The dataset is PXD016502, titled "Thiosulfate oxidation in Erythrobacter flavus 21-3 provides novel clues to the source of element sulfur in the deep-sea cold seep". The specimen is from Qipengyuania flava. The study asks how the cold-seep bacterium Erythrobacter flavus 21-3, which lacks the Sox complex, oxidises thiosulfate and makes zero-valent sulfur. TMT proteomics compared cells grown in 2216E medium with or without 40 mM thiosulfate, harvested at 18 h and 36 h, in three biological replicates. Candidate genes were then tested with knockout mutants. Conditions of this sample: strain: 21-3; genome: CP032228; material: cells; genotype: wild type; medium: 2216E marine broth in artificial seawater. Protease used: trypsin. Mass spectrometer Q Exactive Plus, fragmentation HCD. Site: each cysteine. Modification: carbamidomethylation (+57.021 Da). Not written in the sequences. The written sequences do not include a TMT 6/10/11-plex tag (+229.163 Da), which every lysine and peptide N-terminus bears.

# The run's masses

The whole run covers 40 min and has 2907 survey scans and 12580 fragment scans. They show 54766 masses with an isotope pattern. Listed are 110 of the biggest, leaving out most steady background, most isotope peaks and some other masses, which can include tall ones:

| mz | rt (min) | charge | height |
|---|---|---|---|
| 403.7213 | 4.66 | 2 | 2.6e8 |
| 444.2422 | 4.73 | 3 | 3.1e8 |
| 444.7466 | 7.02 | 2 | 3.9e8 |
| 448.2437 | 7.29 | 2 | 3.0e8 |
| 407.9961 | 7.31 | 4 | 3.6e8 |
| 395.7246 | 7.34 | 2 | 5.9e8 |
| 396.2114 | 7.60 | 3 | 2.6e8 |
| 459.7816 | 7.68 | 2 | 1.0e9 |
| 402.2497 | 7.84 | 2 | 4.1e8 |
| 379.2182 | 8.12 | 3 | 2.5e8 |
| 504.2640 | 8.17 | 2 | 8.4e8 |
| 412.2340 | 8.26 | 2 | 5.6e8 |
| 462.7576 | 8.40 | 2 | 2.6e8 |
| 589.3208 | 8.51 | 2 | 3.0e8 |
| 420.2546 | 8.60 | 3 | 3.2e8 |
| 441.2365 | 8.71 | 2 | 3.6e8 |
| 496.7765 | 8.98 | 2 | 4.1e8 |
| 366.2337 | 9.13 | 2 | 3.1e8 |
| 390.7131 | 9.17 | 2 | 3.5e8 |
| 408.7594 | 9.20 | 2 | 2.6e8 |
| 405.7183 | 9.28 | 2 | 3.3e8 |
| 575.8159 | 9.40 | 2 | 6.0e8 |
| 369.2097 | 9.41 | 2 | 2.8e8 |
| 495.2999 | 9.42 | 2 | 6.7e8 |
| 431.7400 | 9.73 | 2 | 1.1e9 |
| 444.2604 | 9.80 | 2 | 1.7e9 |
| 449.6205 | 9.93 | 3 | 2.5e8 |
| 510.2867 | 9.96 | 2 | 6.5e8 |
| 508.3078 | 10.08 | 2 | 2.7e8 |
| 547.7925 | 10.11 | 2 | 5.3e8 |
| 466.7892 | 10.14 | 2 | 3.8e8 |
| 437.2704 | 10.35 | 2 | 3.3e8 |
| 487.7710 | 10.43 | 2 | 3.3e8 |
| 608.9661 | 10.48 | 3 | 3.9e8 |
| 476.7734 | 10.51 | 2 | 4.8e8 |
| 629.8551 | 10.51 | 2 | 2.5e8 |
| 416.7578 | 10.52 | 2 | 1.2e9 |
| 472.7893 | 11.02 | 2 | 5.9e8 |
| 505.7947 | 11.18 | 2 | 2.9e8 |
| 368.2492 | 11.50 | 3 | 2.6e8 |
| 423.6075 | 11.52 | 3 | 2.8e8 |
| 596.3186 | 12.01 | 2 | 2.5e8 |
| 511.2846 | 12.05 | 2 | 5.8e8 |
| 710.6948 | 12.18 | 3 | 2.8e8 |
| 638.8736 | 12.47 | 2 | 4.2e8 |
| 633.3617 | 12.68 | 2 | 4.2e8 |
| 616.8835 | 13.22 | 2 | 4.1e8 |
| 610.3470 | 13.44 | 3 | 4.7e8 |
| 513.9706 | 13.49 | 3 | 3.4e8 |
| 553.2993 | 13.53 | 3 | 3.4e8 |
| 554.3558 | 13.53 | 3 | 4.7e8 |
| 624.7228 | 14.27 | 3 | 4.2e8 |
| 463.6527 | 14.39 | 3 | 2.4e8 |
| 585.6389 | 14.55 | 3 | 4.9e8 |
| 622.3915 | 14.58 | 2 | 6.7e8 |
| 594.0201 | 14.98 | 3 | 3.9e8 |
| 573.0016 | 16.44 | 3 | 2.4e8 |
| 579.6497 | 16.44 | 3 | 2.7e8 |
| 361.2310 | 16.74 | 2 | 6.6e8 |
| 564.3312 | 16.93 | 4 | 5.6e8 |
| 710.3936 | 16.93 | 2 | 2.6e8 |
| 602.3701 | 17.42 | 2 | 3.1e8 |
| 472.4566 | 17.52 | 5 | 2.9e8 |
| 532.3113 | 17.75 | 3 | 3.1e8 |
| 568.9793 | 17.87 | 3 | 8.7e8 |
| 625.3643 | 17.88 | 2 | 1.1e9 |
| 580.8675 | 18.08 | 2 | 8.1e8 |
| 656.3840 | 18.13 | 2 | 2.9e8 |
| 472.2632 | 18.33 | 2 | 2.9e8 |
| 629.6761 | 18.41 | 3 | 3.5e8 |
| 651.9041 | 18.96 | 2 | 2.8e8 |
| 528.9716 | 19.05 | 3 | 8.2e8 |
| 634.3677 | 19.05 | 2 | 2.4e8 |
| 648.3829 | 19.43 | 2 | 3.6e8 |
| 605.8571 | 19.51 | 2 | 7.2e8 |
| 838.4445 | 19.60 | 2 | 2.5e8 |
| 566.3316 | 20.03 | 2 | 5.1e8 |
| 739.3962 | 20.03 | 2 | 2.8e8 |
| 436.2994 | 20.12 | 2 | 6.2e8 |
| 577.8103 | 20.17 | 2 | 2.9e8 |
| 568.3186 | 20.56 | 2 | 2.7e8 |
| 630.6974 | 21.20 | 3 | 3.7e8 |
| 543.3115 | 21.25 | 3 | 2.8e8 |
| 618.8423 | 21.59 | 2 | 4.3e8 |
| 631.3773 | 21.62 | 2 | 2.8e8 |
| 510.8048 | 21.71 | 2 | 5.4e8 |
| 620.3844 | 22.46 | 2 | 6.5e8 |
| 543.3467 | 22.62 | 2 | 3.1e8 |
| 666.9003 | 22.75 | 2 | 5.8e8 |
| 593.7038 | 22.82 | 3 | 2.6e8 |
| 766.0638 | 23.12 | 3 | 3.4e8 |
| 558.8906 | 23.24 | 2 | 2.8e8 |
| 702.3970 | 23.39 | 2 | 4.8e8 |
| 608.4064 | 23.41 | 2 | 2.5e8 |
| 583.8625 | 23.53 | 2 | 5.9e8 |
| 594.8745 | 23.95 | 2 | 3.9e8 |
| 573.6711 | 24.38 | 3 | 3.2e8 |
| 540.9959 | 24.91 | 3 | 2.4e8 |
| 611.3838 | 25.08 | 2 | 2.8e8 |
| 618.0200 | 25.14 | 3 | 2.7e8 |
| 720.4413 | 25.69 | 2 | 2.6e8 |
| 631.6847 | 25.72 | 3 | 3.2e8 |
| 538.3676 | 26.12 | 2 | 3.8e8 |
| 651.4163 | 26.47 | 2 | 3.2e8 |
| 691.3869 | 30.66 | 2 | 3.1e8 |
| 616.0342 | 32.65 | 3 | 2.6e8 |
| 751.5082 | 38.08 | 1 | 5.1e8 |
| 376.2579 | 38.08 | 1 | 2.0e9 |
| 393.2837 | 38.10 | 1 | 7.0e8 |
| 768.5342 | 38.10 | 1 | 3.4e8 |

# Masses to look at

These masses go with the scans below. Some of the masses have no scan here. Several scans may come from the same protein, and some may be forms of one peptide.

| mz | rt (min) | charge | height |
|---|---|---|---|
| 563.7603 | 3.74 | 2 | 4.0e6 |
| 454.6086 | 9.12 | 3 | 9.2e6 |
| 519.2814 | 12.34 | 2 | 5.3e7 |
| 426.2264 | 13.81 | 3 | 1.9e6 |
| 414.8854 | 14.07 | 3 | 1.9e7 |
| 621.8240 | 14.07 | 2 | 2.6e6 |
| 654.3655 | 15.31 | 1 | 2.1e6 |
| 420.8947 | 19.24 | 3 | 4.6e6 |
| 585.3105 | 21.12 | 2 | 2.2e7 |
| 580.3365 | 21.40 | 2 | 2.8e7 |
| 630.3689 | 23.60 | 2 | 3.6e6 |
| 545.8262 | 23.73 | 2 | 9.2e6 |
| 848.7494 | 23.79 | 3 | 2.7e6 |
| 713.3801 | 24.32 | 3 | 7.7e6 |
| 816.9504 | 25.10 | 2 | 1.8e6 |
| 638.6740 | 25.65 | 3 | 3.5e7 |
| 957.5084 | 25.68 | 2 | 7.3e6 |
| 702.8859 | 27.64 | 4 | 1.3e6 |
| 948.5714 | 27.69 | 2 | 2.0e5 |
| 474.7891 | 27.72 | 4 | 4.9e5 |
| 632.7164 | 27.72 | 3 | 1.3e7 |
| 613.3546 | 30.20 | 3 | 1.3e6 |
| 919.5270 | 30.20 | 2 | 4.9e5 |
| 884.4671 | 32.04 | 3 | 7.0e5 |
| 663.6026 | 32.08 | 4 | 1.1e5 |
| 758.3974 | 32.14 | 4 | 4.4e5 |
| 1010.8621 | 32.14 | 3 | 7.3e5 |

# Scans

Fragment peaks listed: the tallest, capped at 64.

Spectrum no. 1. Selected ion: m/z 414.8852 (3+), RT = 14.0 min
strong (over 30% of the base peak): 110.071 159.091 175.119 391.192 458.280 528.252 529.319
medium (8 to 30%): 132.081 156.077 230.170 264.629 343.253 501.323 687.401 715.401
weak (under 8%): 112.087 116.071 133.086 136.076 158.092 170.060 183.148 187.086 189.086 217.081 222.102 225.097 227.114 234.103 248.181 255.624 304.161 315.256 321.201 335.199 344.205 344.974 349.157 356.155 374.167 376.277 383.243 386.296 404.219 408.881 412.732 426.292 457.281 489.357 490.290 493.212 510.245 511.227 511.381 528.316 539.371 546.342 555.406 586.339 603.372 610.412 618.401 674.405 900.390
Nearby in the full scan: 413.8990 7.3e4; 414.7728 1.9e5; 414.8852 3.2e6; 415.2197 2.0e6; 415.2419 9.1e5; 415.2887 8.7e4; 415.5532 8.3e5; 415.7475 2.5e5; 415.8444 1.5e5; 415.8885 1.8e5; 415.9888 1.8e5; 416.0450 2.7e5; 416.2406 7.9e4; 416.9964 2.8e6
Shortlist:
  IDAWHSER [confident]
Protein: Malate synthase G (glcB, A0A5P6NDZ4, Qipengyuania flava)
Assignments:
175.12	y1+
304.16	y2+
391.19	y3+
528.25	y4+
264.63	y4++
900.39	y7+
343.25	b1+
458.28	b2+
529.32	b3+
715.40	b4+
158.09	y1-NH3+
374.17	y3-NH3+
510.25	y4-H2O+
511.23	y4-NH3+
255.62	y4-H2O++
349.16	y5-NH3++
315.26	a1+
501.32	a3+
687.40	a4+
408.88	precursor-H2O+++
189.09	SE-CO internal
217.08	SE internal
225.10	HS internal
110.07	imm H
112.09	imm R-NH3
159.09	imm W
230.17	intact tag

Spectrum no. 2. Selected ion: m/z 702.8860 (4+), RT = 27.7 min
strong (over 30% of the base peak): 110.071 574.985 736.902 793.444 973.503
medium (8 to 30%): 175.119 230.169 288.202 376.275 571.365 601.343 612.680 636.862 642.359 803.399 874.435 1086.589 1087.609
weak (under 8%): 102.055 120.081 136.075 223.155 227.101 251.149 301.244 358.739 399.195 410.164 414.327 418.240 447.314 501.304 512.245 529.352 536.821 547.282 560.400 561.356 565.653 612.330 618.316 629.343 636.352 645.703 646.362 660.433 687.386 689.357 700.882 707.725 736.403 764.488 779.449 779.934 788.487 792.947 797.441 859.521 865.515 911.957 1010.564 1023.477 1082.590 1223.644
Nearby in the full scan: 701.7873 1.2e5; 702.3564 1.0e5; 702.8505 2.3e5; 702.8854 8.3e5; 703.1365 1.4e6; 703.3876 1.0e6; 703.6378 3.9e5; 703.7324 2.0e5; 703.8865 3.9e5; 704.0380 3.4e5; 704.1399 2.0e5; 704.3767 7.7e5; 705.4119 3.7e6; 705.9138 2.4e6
Shortlist:
  KEGVEAEAEALHIVANAAEGSVR [confident]
Protein: DNA polymerase III subunit gamma/tau (dnaX, A0A5P6NB94, Qipengyuania flava)
Assignments:
175.12	y1+
418.24	y4+
547.28	y5+
618.32	y6+
689.36	y7+
803.40	y8+
874.44	y9+
973.50	y10+
1086.59	y11+
1223.64	y12+
612.33	y12++
358.74	b2++
501.30	b5++
536.82	b6++
601.34	b7++
636.86	b8++
736.90	b10++
793.44	b11++
574.99	b12+++
612.68	b13+++
645.70	b14+++
223.16	LH-CO internal
251.15	LH internal
102.06	imm E
110.07	imm H
230.17	intact tag

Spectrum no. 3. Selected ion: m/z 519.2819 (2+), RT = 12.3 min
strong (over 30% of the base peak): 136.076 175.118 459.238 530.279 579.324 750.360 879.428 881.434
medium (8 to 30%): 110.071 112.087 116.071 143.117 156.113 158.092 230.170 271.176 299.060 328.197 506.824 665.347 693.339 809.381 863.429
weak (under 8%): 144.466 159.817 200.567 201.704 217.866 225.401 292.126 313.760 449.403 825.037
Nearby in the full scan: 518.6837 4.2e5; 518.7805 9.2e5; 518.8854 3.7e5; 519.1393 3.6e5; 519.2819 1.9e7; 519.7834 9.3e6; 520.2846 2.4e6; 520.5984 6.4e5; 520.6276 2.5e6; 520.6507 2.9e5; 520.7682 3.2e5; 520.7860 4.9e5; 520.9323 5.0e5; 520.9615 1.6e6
Shortlist:
  GGDAYGLR [confident]
Protein: Leucyl aminopeptidase (EKJ_10780, A0A3T1CGX7, Qipengyuania flava)
Assignments:
175.12	y1+
579.32	y5+
459.24	b3+
530.28	b4+
693.34	b5+
750.36	b6+
158.09	y1-NH3+
271.18	y2-NH3+
328.20	y3-NH3+
665.35	a5+
292.13	AYG internal
112.09	imm R-NH3
136.08	imm Y
230.17	intact tag

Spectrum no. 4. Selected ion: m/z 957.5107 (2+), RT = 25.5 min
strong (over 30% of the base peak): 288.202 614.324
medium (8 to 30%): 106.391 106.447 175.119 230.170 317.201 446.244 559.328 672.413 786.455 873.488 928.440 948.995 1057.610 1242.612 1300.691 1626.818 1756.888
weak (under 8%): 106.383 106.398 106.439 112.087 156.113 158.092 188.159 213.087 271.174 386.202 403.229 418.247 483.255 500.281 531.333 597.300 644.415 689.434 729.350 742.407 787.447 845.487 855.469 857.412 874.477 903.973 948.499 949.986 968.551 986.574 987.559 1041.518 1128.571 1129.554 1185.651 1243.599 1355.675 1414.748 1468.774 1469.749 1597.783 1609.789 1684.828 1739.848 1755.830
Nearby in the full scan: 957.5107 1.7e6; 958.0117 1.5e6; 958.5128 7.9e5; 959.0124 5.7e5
Shortlist:
  SELLNSLAQDNPDLR [confident]
Protein: Integration host factor subunit beta (ihfB, A0A3T1CF75, Qipengyuania flava)
Assignments:
175.12	y1+
288.20	y2+
403.23	y3+
500.28	y4+
614.32	y5+
729.35	y6+
857.41	y7+
928.44	y8+
1128.57	y10+
1242.61	y11+
1355.68	y12+
1468.77	y13+
317.20	b1+
446.24	b2+
559.33	b3+
672.41	b4+
786.46	b5+
873.49	b6+
986.57	b7+
1057.61	b8+
1300.69	b10+
1414.75	b11+
1626.82	b13+
158.09	y1-NH3+
271.17	y2-NH3+
386.20	y3-NH3+
483.26	y4-NH3+
597.30	y5-NH3+
855.47	b6-H2O+
968.55	b7-H2O+
1609.79	b13-NH3+
418.25	a2+
531.33	a3+
644.42	a4+
845.49	a6+
948.50	precursor-H2O++
949.00	precursor-NH3++
213.09	PD internal
112.09	imm R-NH3
230.17	intact tag

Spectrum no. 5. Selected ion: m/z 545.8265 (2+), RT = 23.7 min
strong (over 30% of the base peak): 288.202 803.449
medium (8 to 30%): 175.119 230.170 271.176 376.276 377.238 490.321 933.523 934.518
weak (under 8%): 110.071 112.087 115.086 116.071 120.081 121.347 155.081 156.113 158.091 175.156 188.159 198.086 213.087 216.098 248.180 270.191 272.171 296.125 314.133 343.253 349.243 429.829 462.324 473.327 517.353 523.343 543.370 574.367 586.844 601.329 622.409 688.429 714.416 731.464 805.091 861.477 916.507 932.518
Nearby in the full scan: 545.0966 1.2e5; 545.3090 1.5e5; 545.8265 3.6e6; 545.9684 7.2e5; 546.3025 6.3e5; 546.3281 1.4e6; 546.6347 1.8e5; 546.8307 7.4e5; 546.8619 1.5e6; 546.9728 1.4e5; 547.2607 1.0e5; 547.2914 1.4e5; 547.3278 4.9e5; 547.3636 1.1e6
Shortlist:
  FLPTDLR [confident]
Protein: Thiol:disulfide oxidoreductase (D0Y83_13250, A0A5P6NDU8, Qipengyuania flava)
Assignments:
175.12	y1+
288.20	y2+
601.33	y5+
714.42	y6+
377.24	b1+
490.32	b2+
803.45	b5+
158.09	y1-NH3+
270.19	y2-H2O+
271.18	y2-NH3+
349.24	a1+
462.32	a2+
296.13	PTD-H2O internal
314.13	PTD internal
112.09	imm R-NH3
120.08	imm F
230.17	intact tag

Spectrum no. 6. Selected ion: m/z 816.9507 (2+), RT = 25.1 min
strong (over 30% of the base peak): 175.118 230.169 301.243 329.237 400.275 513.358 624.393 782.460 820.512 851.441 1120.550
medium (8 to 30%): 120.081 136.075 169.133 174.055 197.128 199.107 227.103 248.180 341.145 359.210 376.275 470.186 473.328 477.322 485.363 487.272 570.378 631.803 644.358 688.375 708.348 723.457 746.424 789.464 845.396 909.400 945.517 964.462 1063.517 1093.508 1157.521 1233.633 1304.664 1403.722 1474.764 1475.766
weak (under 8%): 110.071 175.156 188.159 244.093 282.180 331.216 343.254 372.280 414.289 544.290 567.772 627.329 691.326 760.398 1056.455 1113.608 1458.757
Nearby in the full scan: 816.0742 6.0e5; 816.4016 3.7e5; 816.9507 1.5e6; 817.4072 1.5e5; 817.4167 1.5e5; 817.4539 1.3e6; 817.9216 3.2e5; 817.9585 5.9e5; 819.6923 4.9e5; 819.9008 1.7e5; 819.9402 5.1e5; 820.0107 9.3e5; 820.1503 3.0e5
Shortlist:
  VALGPDYPALMTR [confident]
Protein: Leucyl aminopeptidase (EKJ_10780, A0A3T1CGX7, Qipengyuania flava)
Assignments:
175.12	y1+
688.38	y6+
851.44	y7+
1063.52	y9+
1120.55	y10+
1233.63	y11+
1304.66	y12+
329.24	b1+
400.28	b2+
513.36	b3+
570.38	b4+
782.46	b6+
945.52	b7+
1113.61	b9+
301.24	a1+
372.28	a2+
485.36	a3+
282.18	PAL internal
136.08	imm Y
230.17	intact tag

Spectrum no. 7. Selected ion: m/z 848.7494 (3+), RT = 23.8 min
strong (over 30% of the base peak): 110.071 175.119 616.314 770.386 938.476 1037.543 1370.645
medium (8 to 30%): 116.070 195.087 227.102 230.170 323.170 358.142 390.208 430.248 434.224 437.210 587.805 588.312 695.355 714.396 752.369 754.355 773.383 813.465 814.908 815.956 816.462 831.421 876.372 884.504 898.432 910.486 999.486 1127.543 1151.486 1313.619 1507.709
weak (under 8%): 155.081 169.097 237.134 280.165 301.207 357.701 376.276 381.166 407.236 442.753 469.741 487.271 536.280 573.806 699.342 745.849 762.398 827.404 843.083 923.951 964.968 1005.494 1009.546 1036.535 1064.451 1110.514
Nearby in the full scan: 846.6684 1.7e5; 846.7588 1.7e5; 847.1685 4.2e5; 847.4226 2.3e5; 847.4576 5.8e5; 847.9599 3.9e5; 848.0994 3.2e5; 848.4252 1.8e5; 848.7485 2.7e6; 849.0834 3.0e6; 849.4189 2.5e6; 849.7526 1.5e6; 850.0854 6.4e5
Shortlist:
  AEGEPGPAVHGWQTAQYVFDR [confident]
Protein: Leucyl aminopeptidase (EKJ_10780, A0A3T1CGX7, Qipengyuania flava)
Assignments:
175.12	y1+
437.21	y3+
536.28	y4+
699.34	y5+
827.40	y6+
898.43	y7+
999.49	y8+
1127.54	y9+
1313.62	y10+
1370.65	y11+
1507.71	y12+
754.36	y12++
964.97	y17++
301.21	b1+
430.25	b2+
487.27	b3+
616.31	b4+
770.39	b6+
938.48	b8+
1037.54	b9+
587.81	b10++
773.38	b13++
1110.51	y9-NH3+
745.85	y12-NH3++
695.36	b5-H2O+
752.37	b6-H2O+
814.91	b14-H2O++
910.49	a8+
1009.55	a9+
843.08	precursor-NH3+++
155.08	PG internal
169.10	PA internal
195.09	HG internal
227.10	EP internal
237.13	VH internal
323.17	PGPA internal
381.17	HGW internal
110.07	imm H
230.17	intact tag
588.31	b10++ isotope

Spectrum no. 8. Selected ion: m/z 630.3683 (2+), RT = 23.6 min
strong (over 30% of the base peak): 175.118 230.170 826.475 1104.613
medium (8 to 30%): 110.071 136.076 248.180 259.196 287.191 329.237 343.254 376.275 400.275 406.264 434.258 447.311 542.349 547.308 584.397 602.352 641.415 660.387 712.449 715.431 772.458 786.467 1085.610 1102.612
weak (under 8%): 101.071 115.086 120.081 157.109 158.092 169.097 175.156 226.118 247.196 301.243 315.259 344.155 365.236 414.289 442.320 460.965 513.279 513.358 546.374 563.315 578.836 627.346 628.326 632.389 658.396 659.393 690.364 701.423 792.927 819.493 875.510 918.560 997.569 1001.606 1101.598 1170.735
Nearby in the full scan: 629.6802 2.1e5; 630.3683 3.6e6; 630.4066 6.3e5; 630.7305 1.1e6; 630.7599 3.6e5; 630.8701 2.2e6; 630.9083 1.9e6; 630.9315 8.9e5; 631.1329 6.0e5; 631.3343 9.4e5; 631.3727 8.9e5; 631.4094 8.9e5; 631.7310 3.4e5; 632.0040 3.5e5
Shortlist:
  GFPAIAIADR [likely]
Protein: DNA polymerase III subunit alpha (EKJ_18770, A0A3T1CJA7, Qipengyuania flava), if the peptide is right
Assignments:
175.12	y1+
826.48	y8+
287.19	b1+
434.26	b2+
602.35	b4+
715.43	b5+
786.47	b6+
1085.61	b9+
157.11	y1-H2O+
158.09	y1-NH3+
344.16	y3-NH3+
259.20	a1+
406.26	a2+
120.08	imm F
230.17	intact tag

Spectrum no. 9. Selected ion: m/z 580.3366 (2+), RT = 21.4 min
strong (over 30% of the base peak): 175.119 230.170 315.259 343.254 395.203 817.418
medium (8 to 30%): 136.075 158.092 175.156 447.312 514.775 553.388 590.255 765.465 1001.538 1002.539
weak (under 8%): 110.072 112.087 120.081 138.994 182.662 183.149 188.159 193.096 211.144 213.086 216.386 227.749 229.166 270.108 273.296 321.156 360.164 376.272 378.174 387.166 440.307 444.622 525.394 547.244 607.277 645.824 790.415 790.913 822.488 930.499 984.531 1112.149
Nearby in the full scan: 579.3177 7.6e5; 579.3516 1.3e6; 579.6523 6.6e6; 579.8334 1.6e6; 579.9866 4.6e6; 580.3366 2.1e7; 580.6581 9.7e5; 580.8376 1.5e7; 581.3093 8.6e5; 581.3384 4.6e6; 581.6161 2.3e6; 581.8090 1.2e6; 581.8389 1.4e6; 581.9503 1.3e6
Shortlist:
  LPLPDGYR [confident]
Protein: Leucyl aminopeptidase (EKJ_10780, A0A3T1CGX7, Qipengyuania flava)
Assignments:
175.12	y1+
395.20	y3+
607.28	y5+
817.42	y7+
343.25	b1+
440.31	b2+
553.39	b3+
765.47	b5+
822.49	b6+
158.09	y1-NH3+
321.16	y2-NH3+
378.17	y3-NH3+
590.26	y5-NH3+
315.26	a1+
525.39	a3+
183.15	PL-CO internal
211.14	PL internal
213.09	PD internal
270.11	PDG internal
112.09	imm R-NH3
136.08	imm Y
230.17	intact tag

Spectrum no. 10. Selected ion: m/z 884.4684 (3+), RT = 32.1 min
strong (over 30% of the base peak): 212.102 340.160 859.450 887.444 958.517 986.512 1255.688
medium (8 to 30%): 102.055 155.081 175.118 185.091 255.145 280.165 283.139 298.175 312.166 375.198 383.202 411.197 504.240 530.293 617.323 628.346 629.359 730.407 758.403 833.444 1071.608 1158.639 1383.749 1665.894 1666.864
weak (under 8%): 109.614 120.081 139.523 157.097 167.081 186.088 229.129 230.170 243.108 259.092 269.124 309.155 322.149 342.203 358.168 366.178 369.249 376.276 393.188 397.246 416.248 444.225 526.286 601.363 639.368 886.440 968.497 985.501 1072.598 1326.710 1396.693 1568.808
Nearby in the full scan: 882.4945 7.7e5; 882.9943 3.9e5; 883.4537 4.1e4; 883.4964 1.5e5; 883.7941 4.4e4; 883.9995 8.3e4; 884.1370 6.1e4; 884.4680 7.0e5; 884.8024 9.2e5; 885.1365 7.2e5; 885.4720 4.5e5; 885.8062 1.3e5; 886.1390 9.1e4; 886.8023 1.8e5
Shortlist:
  WNVEEVPGGAGAPSLVELIEAER [confident]
Protein: DNA polymerase III subunit gamma/tau (dnaX, A0A5P6NB94, Qipengyuania flava)
Assignments:
175.12	y1+
375.20	y3+
504.24	y4+
617.32	y5+
730.41	y6+
859.45	y7+
958.52	y8+
1071.61	y9+
1158.64	y10+
1255.69	y11+
628.35	y11++
1383.75	y13+
833.44	y17++
416.25	b1+
530.29	b2+
629.36	b3+
758.40	b4+
887.44	b5+
986.51	b6+
1396.69	b12+
358.17	y3-NH3+
968.50	b6-H2O+
601.36	a3+
155.08	PG internal
157.10	PS-CO internal
167.08	PS-H2O internal
185.09	PS internal
186.09	GGA internal
212.10	PGG internal
243.11	GGAG internal
259.09	EE internal
280.17	PSL-H2O internal
283.14	PGGA internal
298.18	PSL internal
340.16	PGGAG internal
342.20	LVE internal
397.25	PSLV internal
411.20	PGGAGA internal
526.29	PSLVE internal
639.37	PSLVEL internal
102.06	imm E
230.17	intact tag

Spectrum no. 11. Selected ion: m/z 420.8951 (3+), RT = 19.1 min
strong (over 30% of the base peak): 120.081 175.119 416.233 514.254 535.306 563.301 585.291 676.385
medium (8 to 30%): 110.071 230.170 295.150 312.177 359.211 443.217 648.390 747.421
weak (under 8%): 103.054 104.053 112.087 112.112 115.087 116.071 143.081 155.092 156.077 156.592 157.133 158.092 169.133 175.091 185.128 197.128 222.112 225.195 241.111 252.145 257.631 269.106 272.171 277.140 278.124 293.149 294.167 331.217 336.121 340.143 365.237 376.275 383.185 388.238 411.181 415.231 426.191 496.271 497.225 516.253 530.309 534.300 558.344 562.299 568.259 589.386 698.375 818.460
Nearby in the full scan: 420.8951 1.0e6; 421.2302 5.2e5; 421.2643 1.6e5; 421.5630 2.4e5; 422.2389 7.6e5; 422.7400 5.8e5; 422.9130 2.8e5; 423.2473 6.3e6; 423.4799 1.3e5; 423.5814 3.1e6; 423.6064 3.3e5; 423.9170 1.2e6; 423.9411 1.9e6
Shortlist:
  EGFLAAMHR [confident]
Protein: LacI family DNA-binding transcriptional regulator (D0Y83_15185, A0A5P6NEH0, Qipengyuania flava)
Assignments:
175.12	y1+
312.18	y2+
156.59	y2++
443.22	y3+
222.11	y3++
514.25	y4+
257.63	y4++
585.29	y5+
293.15	y5++
698.38	y6+
359.21	b1+
416.23	b2+
563.30	b3+
676.39	b4+
747.42	b5+
818.46	b6+
158.09	y1-NH3+
294.17	y2-H2O+
295.15	y2-NH3+
426.19	y3-NH3+
497.23	y4-NH3+
568.26	y5-NH3+
331.22	a1+
388.24	a2+
535.31	a3+
648.39	a4+
115.09	AA-CO internal
143.08	AA internal
157.13	LA-CO internal
185.13	LA internal
241.11	MH-CO internal
269.11	MH internal
340.14	AMH internal
411.18	AAMH internal
104.05	imm M
110.07	imm H
112.09	imm R-NH3
120.08	imm F
230.17	intact tag

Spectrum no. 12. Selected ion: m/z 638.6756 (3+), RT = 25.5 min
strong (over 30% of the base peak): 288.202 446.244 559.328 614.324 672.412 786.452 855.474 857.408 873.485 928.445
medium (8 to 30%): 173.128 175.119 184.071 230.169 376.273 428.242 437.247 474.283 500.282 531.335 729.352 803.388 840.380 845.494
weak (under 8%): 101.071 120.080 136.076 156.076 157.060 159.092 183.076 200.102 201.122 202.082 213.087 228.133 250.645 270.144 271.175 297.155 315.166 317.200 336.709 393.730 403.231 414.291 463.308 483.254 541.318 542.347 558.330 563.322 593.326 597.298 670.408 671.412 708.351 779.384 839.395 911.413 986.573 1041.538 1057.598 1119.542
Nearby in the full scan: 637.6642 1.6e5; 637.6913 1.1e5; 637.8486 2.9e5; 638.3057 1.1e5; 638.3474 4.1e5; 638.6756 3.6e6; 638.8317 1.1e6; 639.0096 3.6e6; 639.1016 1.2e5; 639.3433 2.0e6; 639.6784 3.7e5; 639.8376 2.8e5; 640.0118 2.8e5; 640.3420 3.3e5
Same neutral mass as scan 4, at another charge and at about the same time. Shared peaks include that scan's y1+, y2+, y3+, y4+, y5+, y6+, y7+ and y8+.
Shortlist:
  SELLNSLAQDNPDLR [confident]
Protein: Integration host factor subunit beta (ihfB, A0A3T1CF75, Qipengyuania flava)
Assignments:
175.12	y1+
288.20	y2+
403.23	y3+
500.28	y4+
250.65	y4++
614.32	y5+
729.35	y6+
857.41	y7+
928.45	y8+
1041.54	y9+
317.20	b1+
446.24	b2+
559.33	b3+
672.41	b4+
786.45	b5+
873.49	b6+
986.57	b7+
1057.60	b8+
271.18	y2-NH3+
483.25	y4-NH3+
597.30	y5-NH3+
839.40	y7-H2O+
840.38	y7-NH3+
911.41	y8-NH3+
541.32	b3-H2O+
855.47	b6-H2O+
531.34	a3+
845.49	a6+
173.13	SL-CO internal
184.07	NS-H2O internal
200.10	AQ internal
201.12	SL internal
202.08	NS internal
213.09	PD internal
228.13	LN internal
297.16	LNS-H2O internal
315.17	LNS internal
101.07	imm Q
230.17	intact tag

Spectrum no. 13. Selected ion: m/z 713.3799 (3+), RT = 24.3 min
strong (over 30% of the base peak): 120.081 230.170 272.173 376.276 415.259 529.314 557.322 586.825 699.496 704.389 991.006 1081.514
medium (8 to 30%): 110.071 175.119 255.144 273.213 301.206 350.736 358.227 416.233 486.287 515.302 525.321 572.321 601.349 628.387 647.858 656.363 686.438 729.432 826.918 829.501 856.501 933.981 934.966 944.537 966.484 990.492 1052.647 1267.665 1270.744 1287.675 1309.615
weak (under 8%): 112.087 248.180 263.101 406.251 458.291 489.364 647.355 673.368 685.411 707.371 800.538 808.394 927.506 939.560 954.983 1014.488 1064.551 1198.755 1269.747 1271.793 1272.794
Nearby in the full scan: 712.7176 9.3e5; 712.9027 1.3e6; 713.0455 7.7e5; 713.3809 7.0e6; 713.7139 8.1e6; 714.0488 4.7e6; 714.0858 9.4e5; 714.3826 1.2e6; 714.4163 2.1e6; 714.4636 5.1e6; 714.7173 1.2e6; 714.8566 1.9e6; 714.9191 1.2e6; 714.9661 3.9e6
Shortlist:
  AGQAFFDDIDEAKPR [confident]
Protein: Non-homologous end joining protein Ku (ku, A0A3T1CG56, Qipengyuania flava)
Assignments:
175.12	y1+
272.17	y2+
350.74	y4++
829.50	y5+
415.26	y5++
944.54	y6+
529.31	y7++
586.83	y8++
1287.68	y9+
826.92	y12++
301.21	b1+
358.23	b2+
486.29	b3+
557.32	b4+
704.39	b5+
966.48	b7+
1081.51	b8+
1309.62	b10+
933.98	b13++
255.14	y2-NH3+
406.25	y5-H2O++
927.51	y6-NH3+
273.21	a1+
458.29	a3+
707.37	precursor-H2O+++
263.10	FD internal
673.37	DEAK internal
112.09	imm R-NH3
120.08	imm F
230.17	intact tag

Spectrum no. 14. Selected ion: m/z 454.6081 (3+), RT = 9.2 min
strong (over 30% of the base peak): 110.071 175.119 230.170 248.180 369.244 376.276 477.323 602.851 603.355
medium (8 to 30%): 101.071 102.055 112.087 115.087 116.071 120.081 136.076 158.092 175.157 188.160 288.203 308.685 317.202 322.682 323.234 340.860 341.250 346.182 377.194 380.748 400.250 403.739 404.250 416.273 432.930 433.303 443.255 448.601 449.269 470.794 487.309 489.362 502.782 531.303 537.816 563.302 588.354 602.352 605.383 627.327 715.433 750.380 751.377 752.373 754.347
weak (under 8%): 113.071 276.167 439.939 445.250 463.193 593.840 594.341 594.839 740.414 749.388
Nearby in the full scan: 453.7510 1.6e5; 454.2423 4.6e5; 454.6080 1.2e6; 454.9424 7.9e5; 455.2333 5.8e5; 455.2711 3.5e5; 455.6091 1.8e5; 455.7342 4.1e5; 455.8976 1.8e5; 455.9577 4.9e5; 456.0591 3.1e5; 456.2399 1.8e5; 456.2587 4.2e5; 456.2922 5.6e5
Shortlist:
  REELQTK [likely]
Protein: Malate synthase G (glcB, A0A5P6NDZ4, Qipengyuania flava), if the peptide is right
Assignments:
376.28	y1+
477.32	y2+
605.38	y3+
322.68	b3++
443.26	b5++
588.35	y3-NH3+
627.33	b3-NH3+
740.41	b4-NH3+
101.07	imm Q
102.06	imm E
112.09	imm R-NH3
230.17	intact tag

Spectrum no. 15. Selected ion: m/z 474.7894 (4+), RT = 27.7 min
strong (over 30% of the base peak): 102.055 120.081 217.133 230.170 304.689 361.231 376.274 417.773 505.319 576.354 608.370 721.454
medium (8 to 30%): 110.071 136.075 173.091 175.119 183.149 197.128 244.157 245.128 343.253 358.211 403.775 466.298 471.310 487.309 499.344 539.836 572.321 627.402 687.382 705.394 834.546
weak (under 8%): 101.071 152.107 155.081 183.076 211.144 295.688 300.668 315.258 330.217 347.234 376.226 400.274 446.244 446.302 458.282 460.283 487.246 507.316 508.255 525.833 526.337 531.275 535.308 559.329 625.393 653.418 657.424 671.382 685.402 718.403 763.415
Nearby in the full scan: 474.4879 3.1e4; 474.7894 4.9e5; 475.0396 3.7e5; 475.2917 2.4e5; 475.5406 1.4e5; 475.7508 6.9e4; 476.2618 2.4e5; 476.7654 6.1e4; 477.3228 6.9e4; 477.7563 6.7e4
Shortlist:
  AVAHLIPFIEAEK [confident]
Protein: Methionine synthase (EKJ_08390, A0A3T1CG94, Qipengyuania flava)
Assignments:
376.27	y1+
505.32	y2+
576.35	y3+
705.39	y4+
400.27	b2+
471.31	b3+
608.37	b4+
304.69	b4++
721.45	b5+
361.23	b5++
417.77	b6++
466.30	b7++
539.84	b8++
487.31	y2-H2O+
244.16	y2-H2O++
559.33	y3-NH3+
687.38	y4-H2O+
183.15	IP-CO internal
211.14	IP internal
217.13	PF-CO internal
245.13	PF internal
358.21	IPF internal
102.06	imm E
110.07	imm H
120.08	imm F
230.17	intact tag

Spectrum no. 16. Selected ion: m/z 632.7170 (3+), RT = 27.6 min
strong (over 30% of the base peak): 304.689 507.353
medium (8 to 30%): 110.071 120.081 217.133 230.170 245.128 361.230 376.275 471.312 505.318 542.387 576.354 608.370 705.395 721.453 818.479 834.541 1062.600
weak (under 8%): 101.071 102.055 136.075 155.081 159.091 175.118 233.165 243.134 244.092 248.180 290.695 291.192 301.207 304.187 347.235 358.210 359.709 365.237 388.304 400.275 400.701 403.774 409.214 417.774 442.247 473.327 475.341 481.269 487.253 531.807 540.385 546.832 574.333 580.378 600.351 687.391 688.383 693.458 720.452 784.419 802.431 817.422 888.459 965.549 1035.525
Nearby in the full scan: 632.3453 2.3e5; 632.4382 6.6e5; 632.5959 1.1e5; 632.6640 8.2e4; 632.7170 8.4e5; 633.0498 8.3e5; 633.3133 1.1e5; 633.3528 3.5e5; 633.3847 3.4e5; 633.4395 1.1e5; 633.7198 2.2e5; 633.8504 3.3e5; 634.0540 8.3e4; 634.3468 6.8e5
Same neutral mass as scan 15, at another charge and at about the same time. Shared peaks include scan 15's b4++, b5+, b5++, b6++, y1+, y2+, y3+ and y4+.
Shortlist:
  AVAHLIPFIEAEK [confident]
Protein: Methionine synthase (EKJ_08390, A0A3T1CG94, Qipengyuania flava)
Assignments:
376.28	y1+
505.32	y2+
576.35	y3+
705.40	y4+
818.48	y5+
965.55	y6+
1062.60	y7+
531.81	y7++
301.21	b1+
400.28	b2+
471.31	b3+
608.37	b4+
304.69	b4++
721.45	b5+
361.23	b5++
834.54	b6+
417.77	b6++
687.39	y4-H2O+
580.38	a4+
693.46	a5+
217.13	PF-CO internal
243.13	IE internal
245.13	PF internal
358.21	IPF internal
487.25	PFIE internal
102.06	imm E
110.07	imm H
120.08	imm F
230.17	intact tag

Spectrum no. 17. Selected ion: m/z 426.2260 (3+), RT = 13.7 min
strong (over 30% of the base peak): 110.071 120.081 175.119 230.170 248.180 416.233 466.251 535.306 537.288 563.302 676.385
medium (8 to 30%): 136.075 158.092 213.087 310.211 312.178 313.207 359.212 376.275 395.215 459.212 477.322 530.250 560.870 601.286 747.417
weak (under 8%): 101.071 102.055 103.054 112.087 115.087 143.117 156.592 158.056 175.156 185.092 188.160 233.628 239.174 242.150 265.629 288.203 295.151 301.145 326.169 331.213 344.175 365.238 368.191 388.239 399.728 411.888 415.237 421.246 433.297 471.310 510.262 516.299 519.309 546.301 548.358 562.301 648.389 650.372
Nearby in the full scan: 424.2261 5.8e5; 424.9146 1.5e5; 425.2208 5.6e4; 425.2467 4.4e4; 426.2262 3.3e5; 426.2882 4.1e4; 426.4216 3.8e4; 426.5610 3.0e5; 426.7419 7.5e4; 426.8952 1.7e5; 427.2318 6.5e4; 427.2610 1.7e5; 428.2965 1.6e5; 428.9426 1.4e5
Relative to scan 11, the neutral mass is about 15.99 Da heavier. Shared peaks include scan 11's b1+, b2+, b3+, b4+, b5+, y1+, y2+ and y2++. Moved by the same mass, divided by the ion's charge: scan 11's y3+ to 459.21, y4+ to 530.25, y4++ to 265.63, y5+ to 601.29, y5++ to 301.15.
Shortlist:
  EGFLAAM(+15.99)HR [confident]
Protein: LacI family DNA-binding transcriptional regulator (D0Y83_15185, A0A5P6NEH0, Qipengyuania flava)
Assignments:
175.12	y1+
312.18	y2+
156.59	y2++
459.21	y3+
530.25	y4+
265.63	y4++
601.29	y5+
301.15	y5++
359.21	b1+
416.23	b2+
563.30	b3+
676.39	b4+
747.42	b5+
158.09	y1-NH3+
295.15	y2-NH3+
395.22	y3-CH4SO+
466.25	y4-CH4SO+
233.63	y4-CH4SO++
537.29	y5-CH4SO+
650.37	y6-CH4SO+
331.21	a1+
388.24	a2+
535.31	a3+
648.39	a4+
102.06	imm E
110.07	imm H
112.09	imm R-NH3
120.08	imm F
230.17	intact tag

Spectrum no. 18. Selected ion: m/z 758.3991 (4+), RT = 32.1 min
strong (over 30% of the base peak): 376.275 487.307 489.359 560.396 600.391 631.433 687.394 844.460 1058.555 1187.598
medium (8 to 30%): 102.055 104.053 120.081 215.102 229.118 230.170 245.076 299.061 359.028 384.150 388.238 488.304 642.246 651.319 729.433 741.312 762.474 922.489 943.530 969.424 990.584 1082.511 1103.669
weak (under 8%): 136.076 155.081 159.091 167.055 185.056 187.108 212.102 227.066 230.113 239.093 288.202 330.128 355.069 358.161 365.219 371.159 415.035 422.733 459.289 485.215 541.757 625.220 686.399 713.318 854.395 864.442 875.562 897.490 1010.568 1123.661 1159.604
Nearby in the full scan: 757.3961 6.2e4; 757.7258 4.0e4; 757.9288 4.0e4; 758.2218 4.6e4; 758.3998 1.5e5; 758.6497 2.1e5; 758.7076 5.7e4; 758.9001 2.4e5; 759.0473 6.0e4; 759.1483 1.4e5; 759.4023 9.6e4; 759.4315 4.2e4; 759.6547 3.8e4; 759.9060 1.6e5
Shortlist:
  SAVIEDVDEPGGGDGSNVIDLMAALK [confident]
Protein: Non-homologous end joining protein Ku (ku, A0A3T1CG56, Qipengyuania flava)
Assignments:
376.28	y1+
489.36	y2+
560.40	y3+
631.43	y4+
762.47	y5+
875.56	y6+
990.58	y7+
1103.67	y8+
922.49	y17++
388.24	b2+
487.31	b3+
600.39	b4+
729.43	b5+
844.46	b6+
943.53	b7+
1058.56	b8+
1187.60	b9+
1159.60	a9+
155.08	PG internal
187.11	DV-CO internal
212.10	PGG internal
215.10	DV internal
227.07	ED-H2O internal
229.12	ID internal
245.08	ED internal
330.13	DVD internal
358.16	IED internal
384.15	PGGGD internal
102.06	imm E
104.05	imm M
230.17	intact tag

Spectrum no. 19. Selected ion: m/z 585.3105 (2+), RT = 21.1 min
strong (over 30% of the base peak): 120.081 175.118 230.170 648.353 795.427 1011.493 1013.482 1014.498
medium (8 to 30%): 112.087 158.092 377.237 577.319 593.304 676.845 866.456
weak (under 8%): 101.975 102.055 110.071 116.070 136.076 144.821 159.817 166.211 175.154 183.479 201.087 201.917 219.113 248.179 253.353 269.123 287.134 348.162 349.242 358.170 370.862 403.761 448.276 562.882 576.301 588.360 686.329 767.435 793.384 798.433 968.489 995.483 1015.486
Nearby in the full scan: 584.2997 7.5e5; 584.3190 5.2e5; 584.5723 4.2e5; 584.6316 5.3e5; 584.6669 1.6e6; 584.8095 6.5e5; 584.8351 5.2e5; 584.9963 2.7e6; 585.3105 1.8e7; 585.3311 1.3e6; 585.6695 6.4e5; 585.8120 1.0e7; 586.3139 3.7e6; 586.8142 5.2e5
Shortlist:
  FAEAFAER [confident]
Protein: Methionine synthase (EKJ_08390, A0A3T1CG94, Qipengyuania flava)
Assignments:
175.12	y1+
593.30	y5+
793.38	y7+
377.24	b1+
448.28	b2+
577.32	b3+
648.35	b4+
795.43	b5+
866.46	b6+
158.09	y1-NH3+
287.13	y2-NH3+
358.17	y3-NH3+
349.24	a1+
576.30	precursor-H2O++
201.09	AE internal
219.11	AF internal
102.06	imm E
112.09	imm R-NH3
120.08	imm F
230.17	intact tag

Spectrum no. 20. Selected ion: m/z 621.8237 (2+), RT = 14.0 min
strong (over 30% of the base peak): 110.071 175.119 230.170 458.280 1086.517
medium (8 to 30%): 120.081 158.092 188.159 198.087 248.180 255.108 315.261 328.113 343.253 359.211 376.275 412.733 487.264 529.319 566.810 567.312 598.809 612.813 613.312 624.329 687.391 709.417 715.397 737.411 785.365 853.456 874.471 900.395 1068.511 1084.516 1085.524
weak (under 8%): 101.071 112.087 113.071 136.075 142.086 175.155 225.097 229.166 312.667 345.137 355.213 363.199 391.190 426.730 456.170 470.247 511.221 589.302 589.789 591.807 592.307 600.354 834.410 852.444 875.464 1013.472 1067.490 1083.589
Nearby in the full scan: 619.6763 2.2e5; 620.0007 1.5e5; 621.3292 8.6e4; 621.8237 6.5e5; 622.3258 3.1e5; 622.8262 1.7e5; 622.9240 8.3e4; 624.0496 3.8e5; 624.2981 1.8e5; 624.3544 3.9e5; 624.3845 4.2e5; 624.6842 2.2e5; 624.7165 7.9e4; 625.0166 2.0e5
The same neutral mass as scan 1, at another charge and at about the same time. Shared peaks include scan 1's b1+, b2+, b3+, b4+, y1+, y3+ and y7+.
Shortlist:
  IDAWHSER [confident]
Protein: Malate synthase G (glcB, A0A5P6NDZ4, Qipengyuania flava)
Assignments:
175.12	y1+
391.19	y3+
785.37	y6+
900.40	y7+
343.25	b1+
458.28	b2+
529.32	b3+
715.40	b4+
426.73	b5++
470.25	b6++
158.09	y1-NH3+
511.22	y4-NH3+
315.26	a1+
612.81	precursor-H2O++
613.31	precursor-NH3++
110.07	imm H
112.09	imm R-NH3
230.17	intact tag

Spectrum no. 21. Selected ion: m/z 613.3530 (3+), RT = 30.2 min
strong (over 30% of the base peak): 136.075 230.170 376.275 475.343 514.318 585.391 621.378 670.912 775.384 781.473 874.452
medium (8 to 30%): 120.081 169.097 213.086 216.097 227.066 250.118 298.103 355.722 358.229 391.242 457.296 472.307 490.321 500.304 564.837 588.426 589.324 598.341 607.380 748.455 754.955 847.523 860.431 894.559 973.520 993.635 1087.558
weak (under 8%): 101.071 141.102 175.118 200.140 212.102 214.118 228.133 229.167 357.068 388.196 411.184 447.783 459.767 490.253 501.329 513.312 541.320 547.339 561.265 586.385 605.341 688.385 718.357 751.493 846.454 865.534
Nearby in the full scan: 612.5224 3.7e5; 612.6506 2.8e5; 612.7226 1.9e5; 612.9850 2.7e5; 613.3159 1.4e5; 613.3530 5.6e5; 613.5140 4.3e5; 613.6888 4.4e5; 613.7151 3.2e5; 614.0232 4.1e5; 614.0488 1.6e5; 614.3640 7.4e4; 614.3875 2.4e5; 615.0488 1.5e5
Shortlist:
  EMVEGVVNYLVK [confident]
Protein: LacI family DNA-binding transcriptional regulator (D0Y83_15185, A0A5P6NEH0, Qipengyuania flava)
Assignments:
376.28	y1+
475.34	y2+
588.43	y3+
751.49	y4+
865.53	y5+
490.25	b2+
589.32	b3+
718.36	b4+
775.38	b5+
874.45	b6+
973.52	b7+
1087.56	b8+
846.45	a6+
136.08	imm Y
230.17	intact tag

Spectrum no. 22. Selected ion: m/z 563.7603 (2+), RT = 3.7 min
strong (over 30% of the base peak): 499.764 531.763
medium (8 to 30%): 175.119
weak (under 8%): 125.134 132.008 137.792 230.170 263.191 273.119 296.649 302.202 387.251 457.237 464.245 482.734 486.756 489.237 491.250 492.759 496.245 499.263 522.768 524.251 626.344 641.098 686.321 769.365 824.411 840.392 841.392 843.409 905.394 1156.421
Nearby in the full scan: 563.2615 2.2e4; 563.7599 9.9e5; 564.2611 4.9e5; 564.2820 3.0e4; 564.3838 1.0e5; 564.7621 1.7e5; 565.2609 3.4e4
Shortlist: unidentified

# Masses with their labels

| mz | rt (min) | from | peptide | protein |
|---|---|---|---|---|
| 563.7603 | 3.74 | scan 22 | no label | - |
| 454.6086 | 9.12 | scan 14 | REELQTK (uncertain) | glcB, if the peptide is right |
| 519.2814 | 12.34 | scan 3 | GGDAYGLR | Leucyl aminopeptidase (A0A3T1CGX7) |
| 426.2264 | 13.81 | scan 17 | EGFLAAM(+15.99)HR | LacI family DNA-binding transcriptional regulator (A0A5P6NEH0) |
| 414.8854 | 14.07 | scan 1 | IDAWHSER | glcB |
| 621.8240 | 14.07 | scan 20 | IDAWHSER | glcB |
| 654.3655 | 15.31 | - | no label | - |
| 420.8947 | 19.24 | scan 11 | EGFLAAMHR | LacI family DNA-binding transcriptional regulator (A0A5P6NEH0) |
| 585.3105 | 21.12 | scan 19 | FAEAFAER | Methionine synthase (A0A3T1CG94) |
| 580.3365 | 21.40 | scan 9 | LPLPDGYR | Leucyl aminopeptidase (A0A3T1CGX7) |
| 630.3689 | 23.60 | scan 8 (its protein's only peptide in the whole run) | GFPAIAIADR (uncertain) | DNA polymerase III subunit alpha (A0A3T1CJA7), if the peptide is right (rests on one peptide) |
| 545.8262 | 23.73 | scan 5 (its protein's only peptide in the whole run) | FLPTDLR | Thiol:disulfide oxidoreductase (A0A5P6NDU8) (rests on one peptide) |
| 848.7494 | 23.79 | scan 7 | AEGEPGPAVHGWQTAQYVFDR | Leucyl aminopeptidase (A0A3T1CGX7) |
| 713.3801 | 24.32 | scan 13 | AGQAFFDDIDEAKPR | Non-homologous end joining protein Ku (A0A3T1CG56) |
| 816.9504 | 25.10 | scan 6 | VALGPDYPALMTR | Leucyl aminopeptidase (A0A3T1CGX7) |
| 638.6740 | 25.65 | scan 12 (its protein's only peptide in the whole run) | SELLNSLAQDNPDLR | ihfB (rests on one peptide) |
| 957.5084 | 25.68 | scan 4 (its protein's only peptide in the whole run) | SELLNSLAQDNPDLR | ihfB (rests on one peptide) |
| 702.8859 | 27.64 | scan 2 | KEGVEAEAEALHIVANAAEGSVR | dnaX |
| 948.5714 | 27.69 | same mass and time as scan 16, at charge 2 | AVAHLIPFIEAEK | Methionine synthase (A0A3T1CG94) |
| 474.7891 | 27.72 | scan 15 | AVAHLIPFIEAEK | Methionine synthase (A0A3T1CG94) |
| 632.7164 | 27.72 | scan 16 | AVAHLIPFIEAEK | Methionine synthase (A0A3T1CG94) |
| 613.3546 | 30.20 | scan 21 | EMVEGVVNYLVK | LacI family DNA-binding transcriptional regulator (A0A5P6NEH0) |
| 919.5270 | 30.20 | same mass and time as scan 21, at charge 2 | EMVEGVVNYLVK | LacI family DNA-binding transcriptional regulator (A0A5P6NEH0) |
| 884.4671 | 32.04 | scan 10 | WNVEEVPGGAGAPSLVELIEAER | dnaX |
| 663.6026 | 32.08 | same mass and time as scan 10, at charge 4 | WNVEEVPGGAGAPSLVELIEAER | dnaX |
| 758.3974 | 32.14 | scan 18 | SAVIEDVDEPGGGDGSNVIDLMAALK | Non-homologous end joining protein Ku (A0A3T1CG56) |
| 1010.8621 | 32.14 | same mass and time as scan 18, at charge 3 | SAVIEDVDEPGGGDGSNVIDLMAALK | Non-homologous end joining protein Ku (A0A3T1CG56) |

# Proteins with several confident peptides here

- Scans 2 and 10: 2 peptides of DNA polymerase III subunit gamma/tau (dnaX, A0A5P6NB94, Qipengyuania flava). These scans cover residues 273-295 and 547-569 of its 613 residues.
- Scans 3, 6, 7 and 9: 4 peptides of Leucyl aminopeptidase (EKJ_10780, A0A3T1CGX7, Qipengyuania flava). These scans cover residues 95-115, 344-356, 378-385 and 442-449 of its 462 residues.
- Scans 11, 17 and 21: 2 peptides of LacI family DNA-binding transcriptional regulator (D0Y83_15185, A0A5P6NEH0, Qipengyuania flava). These scans cover residues 170-181 and 204-212 of its 338 residues.
- Scans 13 and 18: 2 peptides of Non-homologous end joining protein Ku (ku, A0A3T1CG56, Qipengyuania flava). These scans cover residues 174-188 and 233-258 of its 276 residues.
- Scans 15, 16 and 19: 2 peptides of Methionine synthase (EKJ_08390, A0A3T1CG94, Qipengyuania flava). These scans cover residues 378-390 and 739-746 of its 867 residues.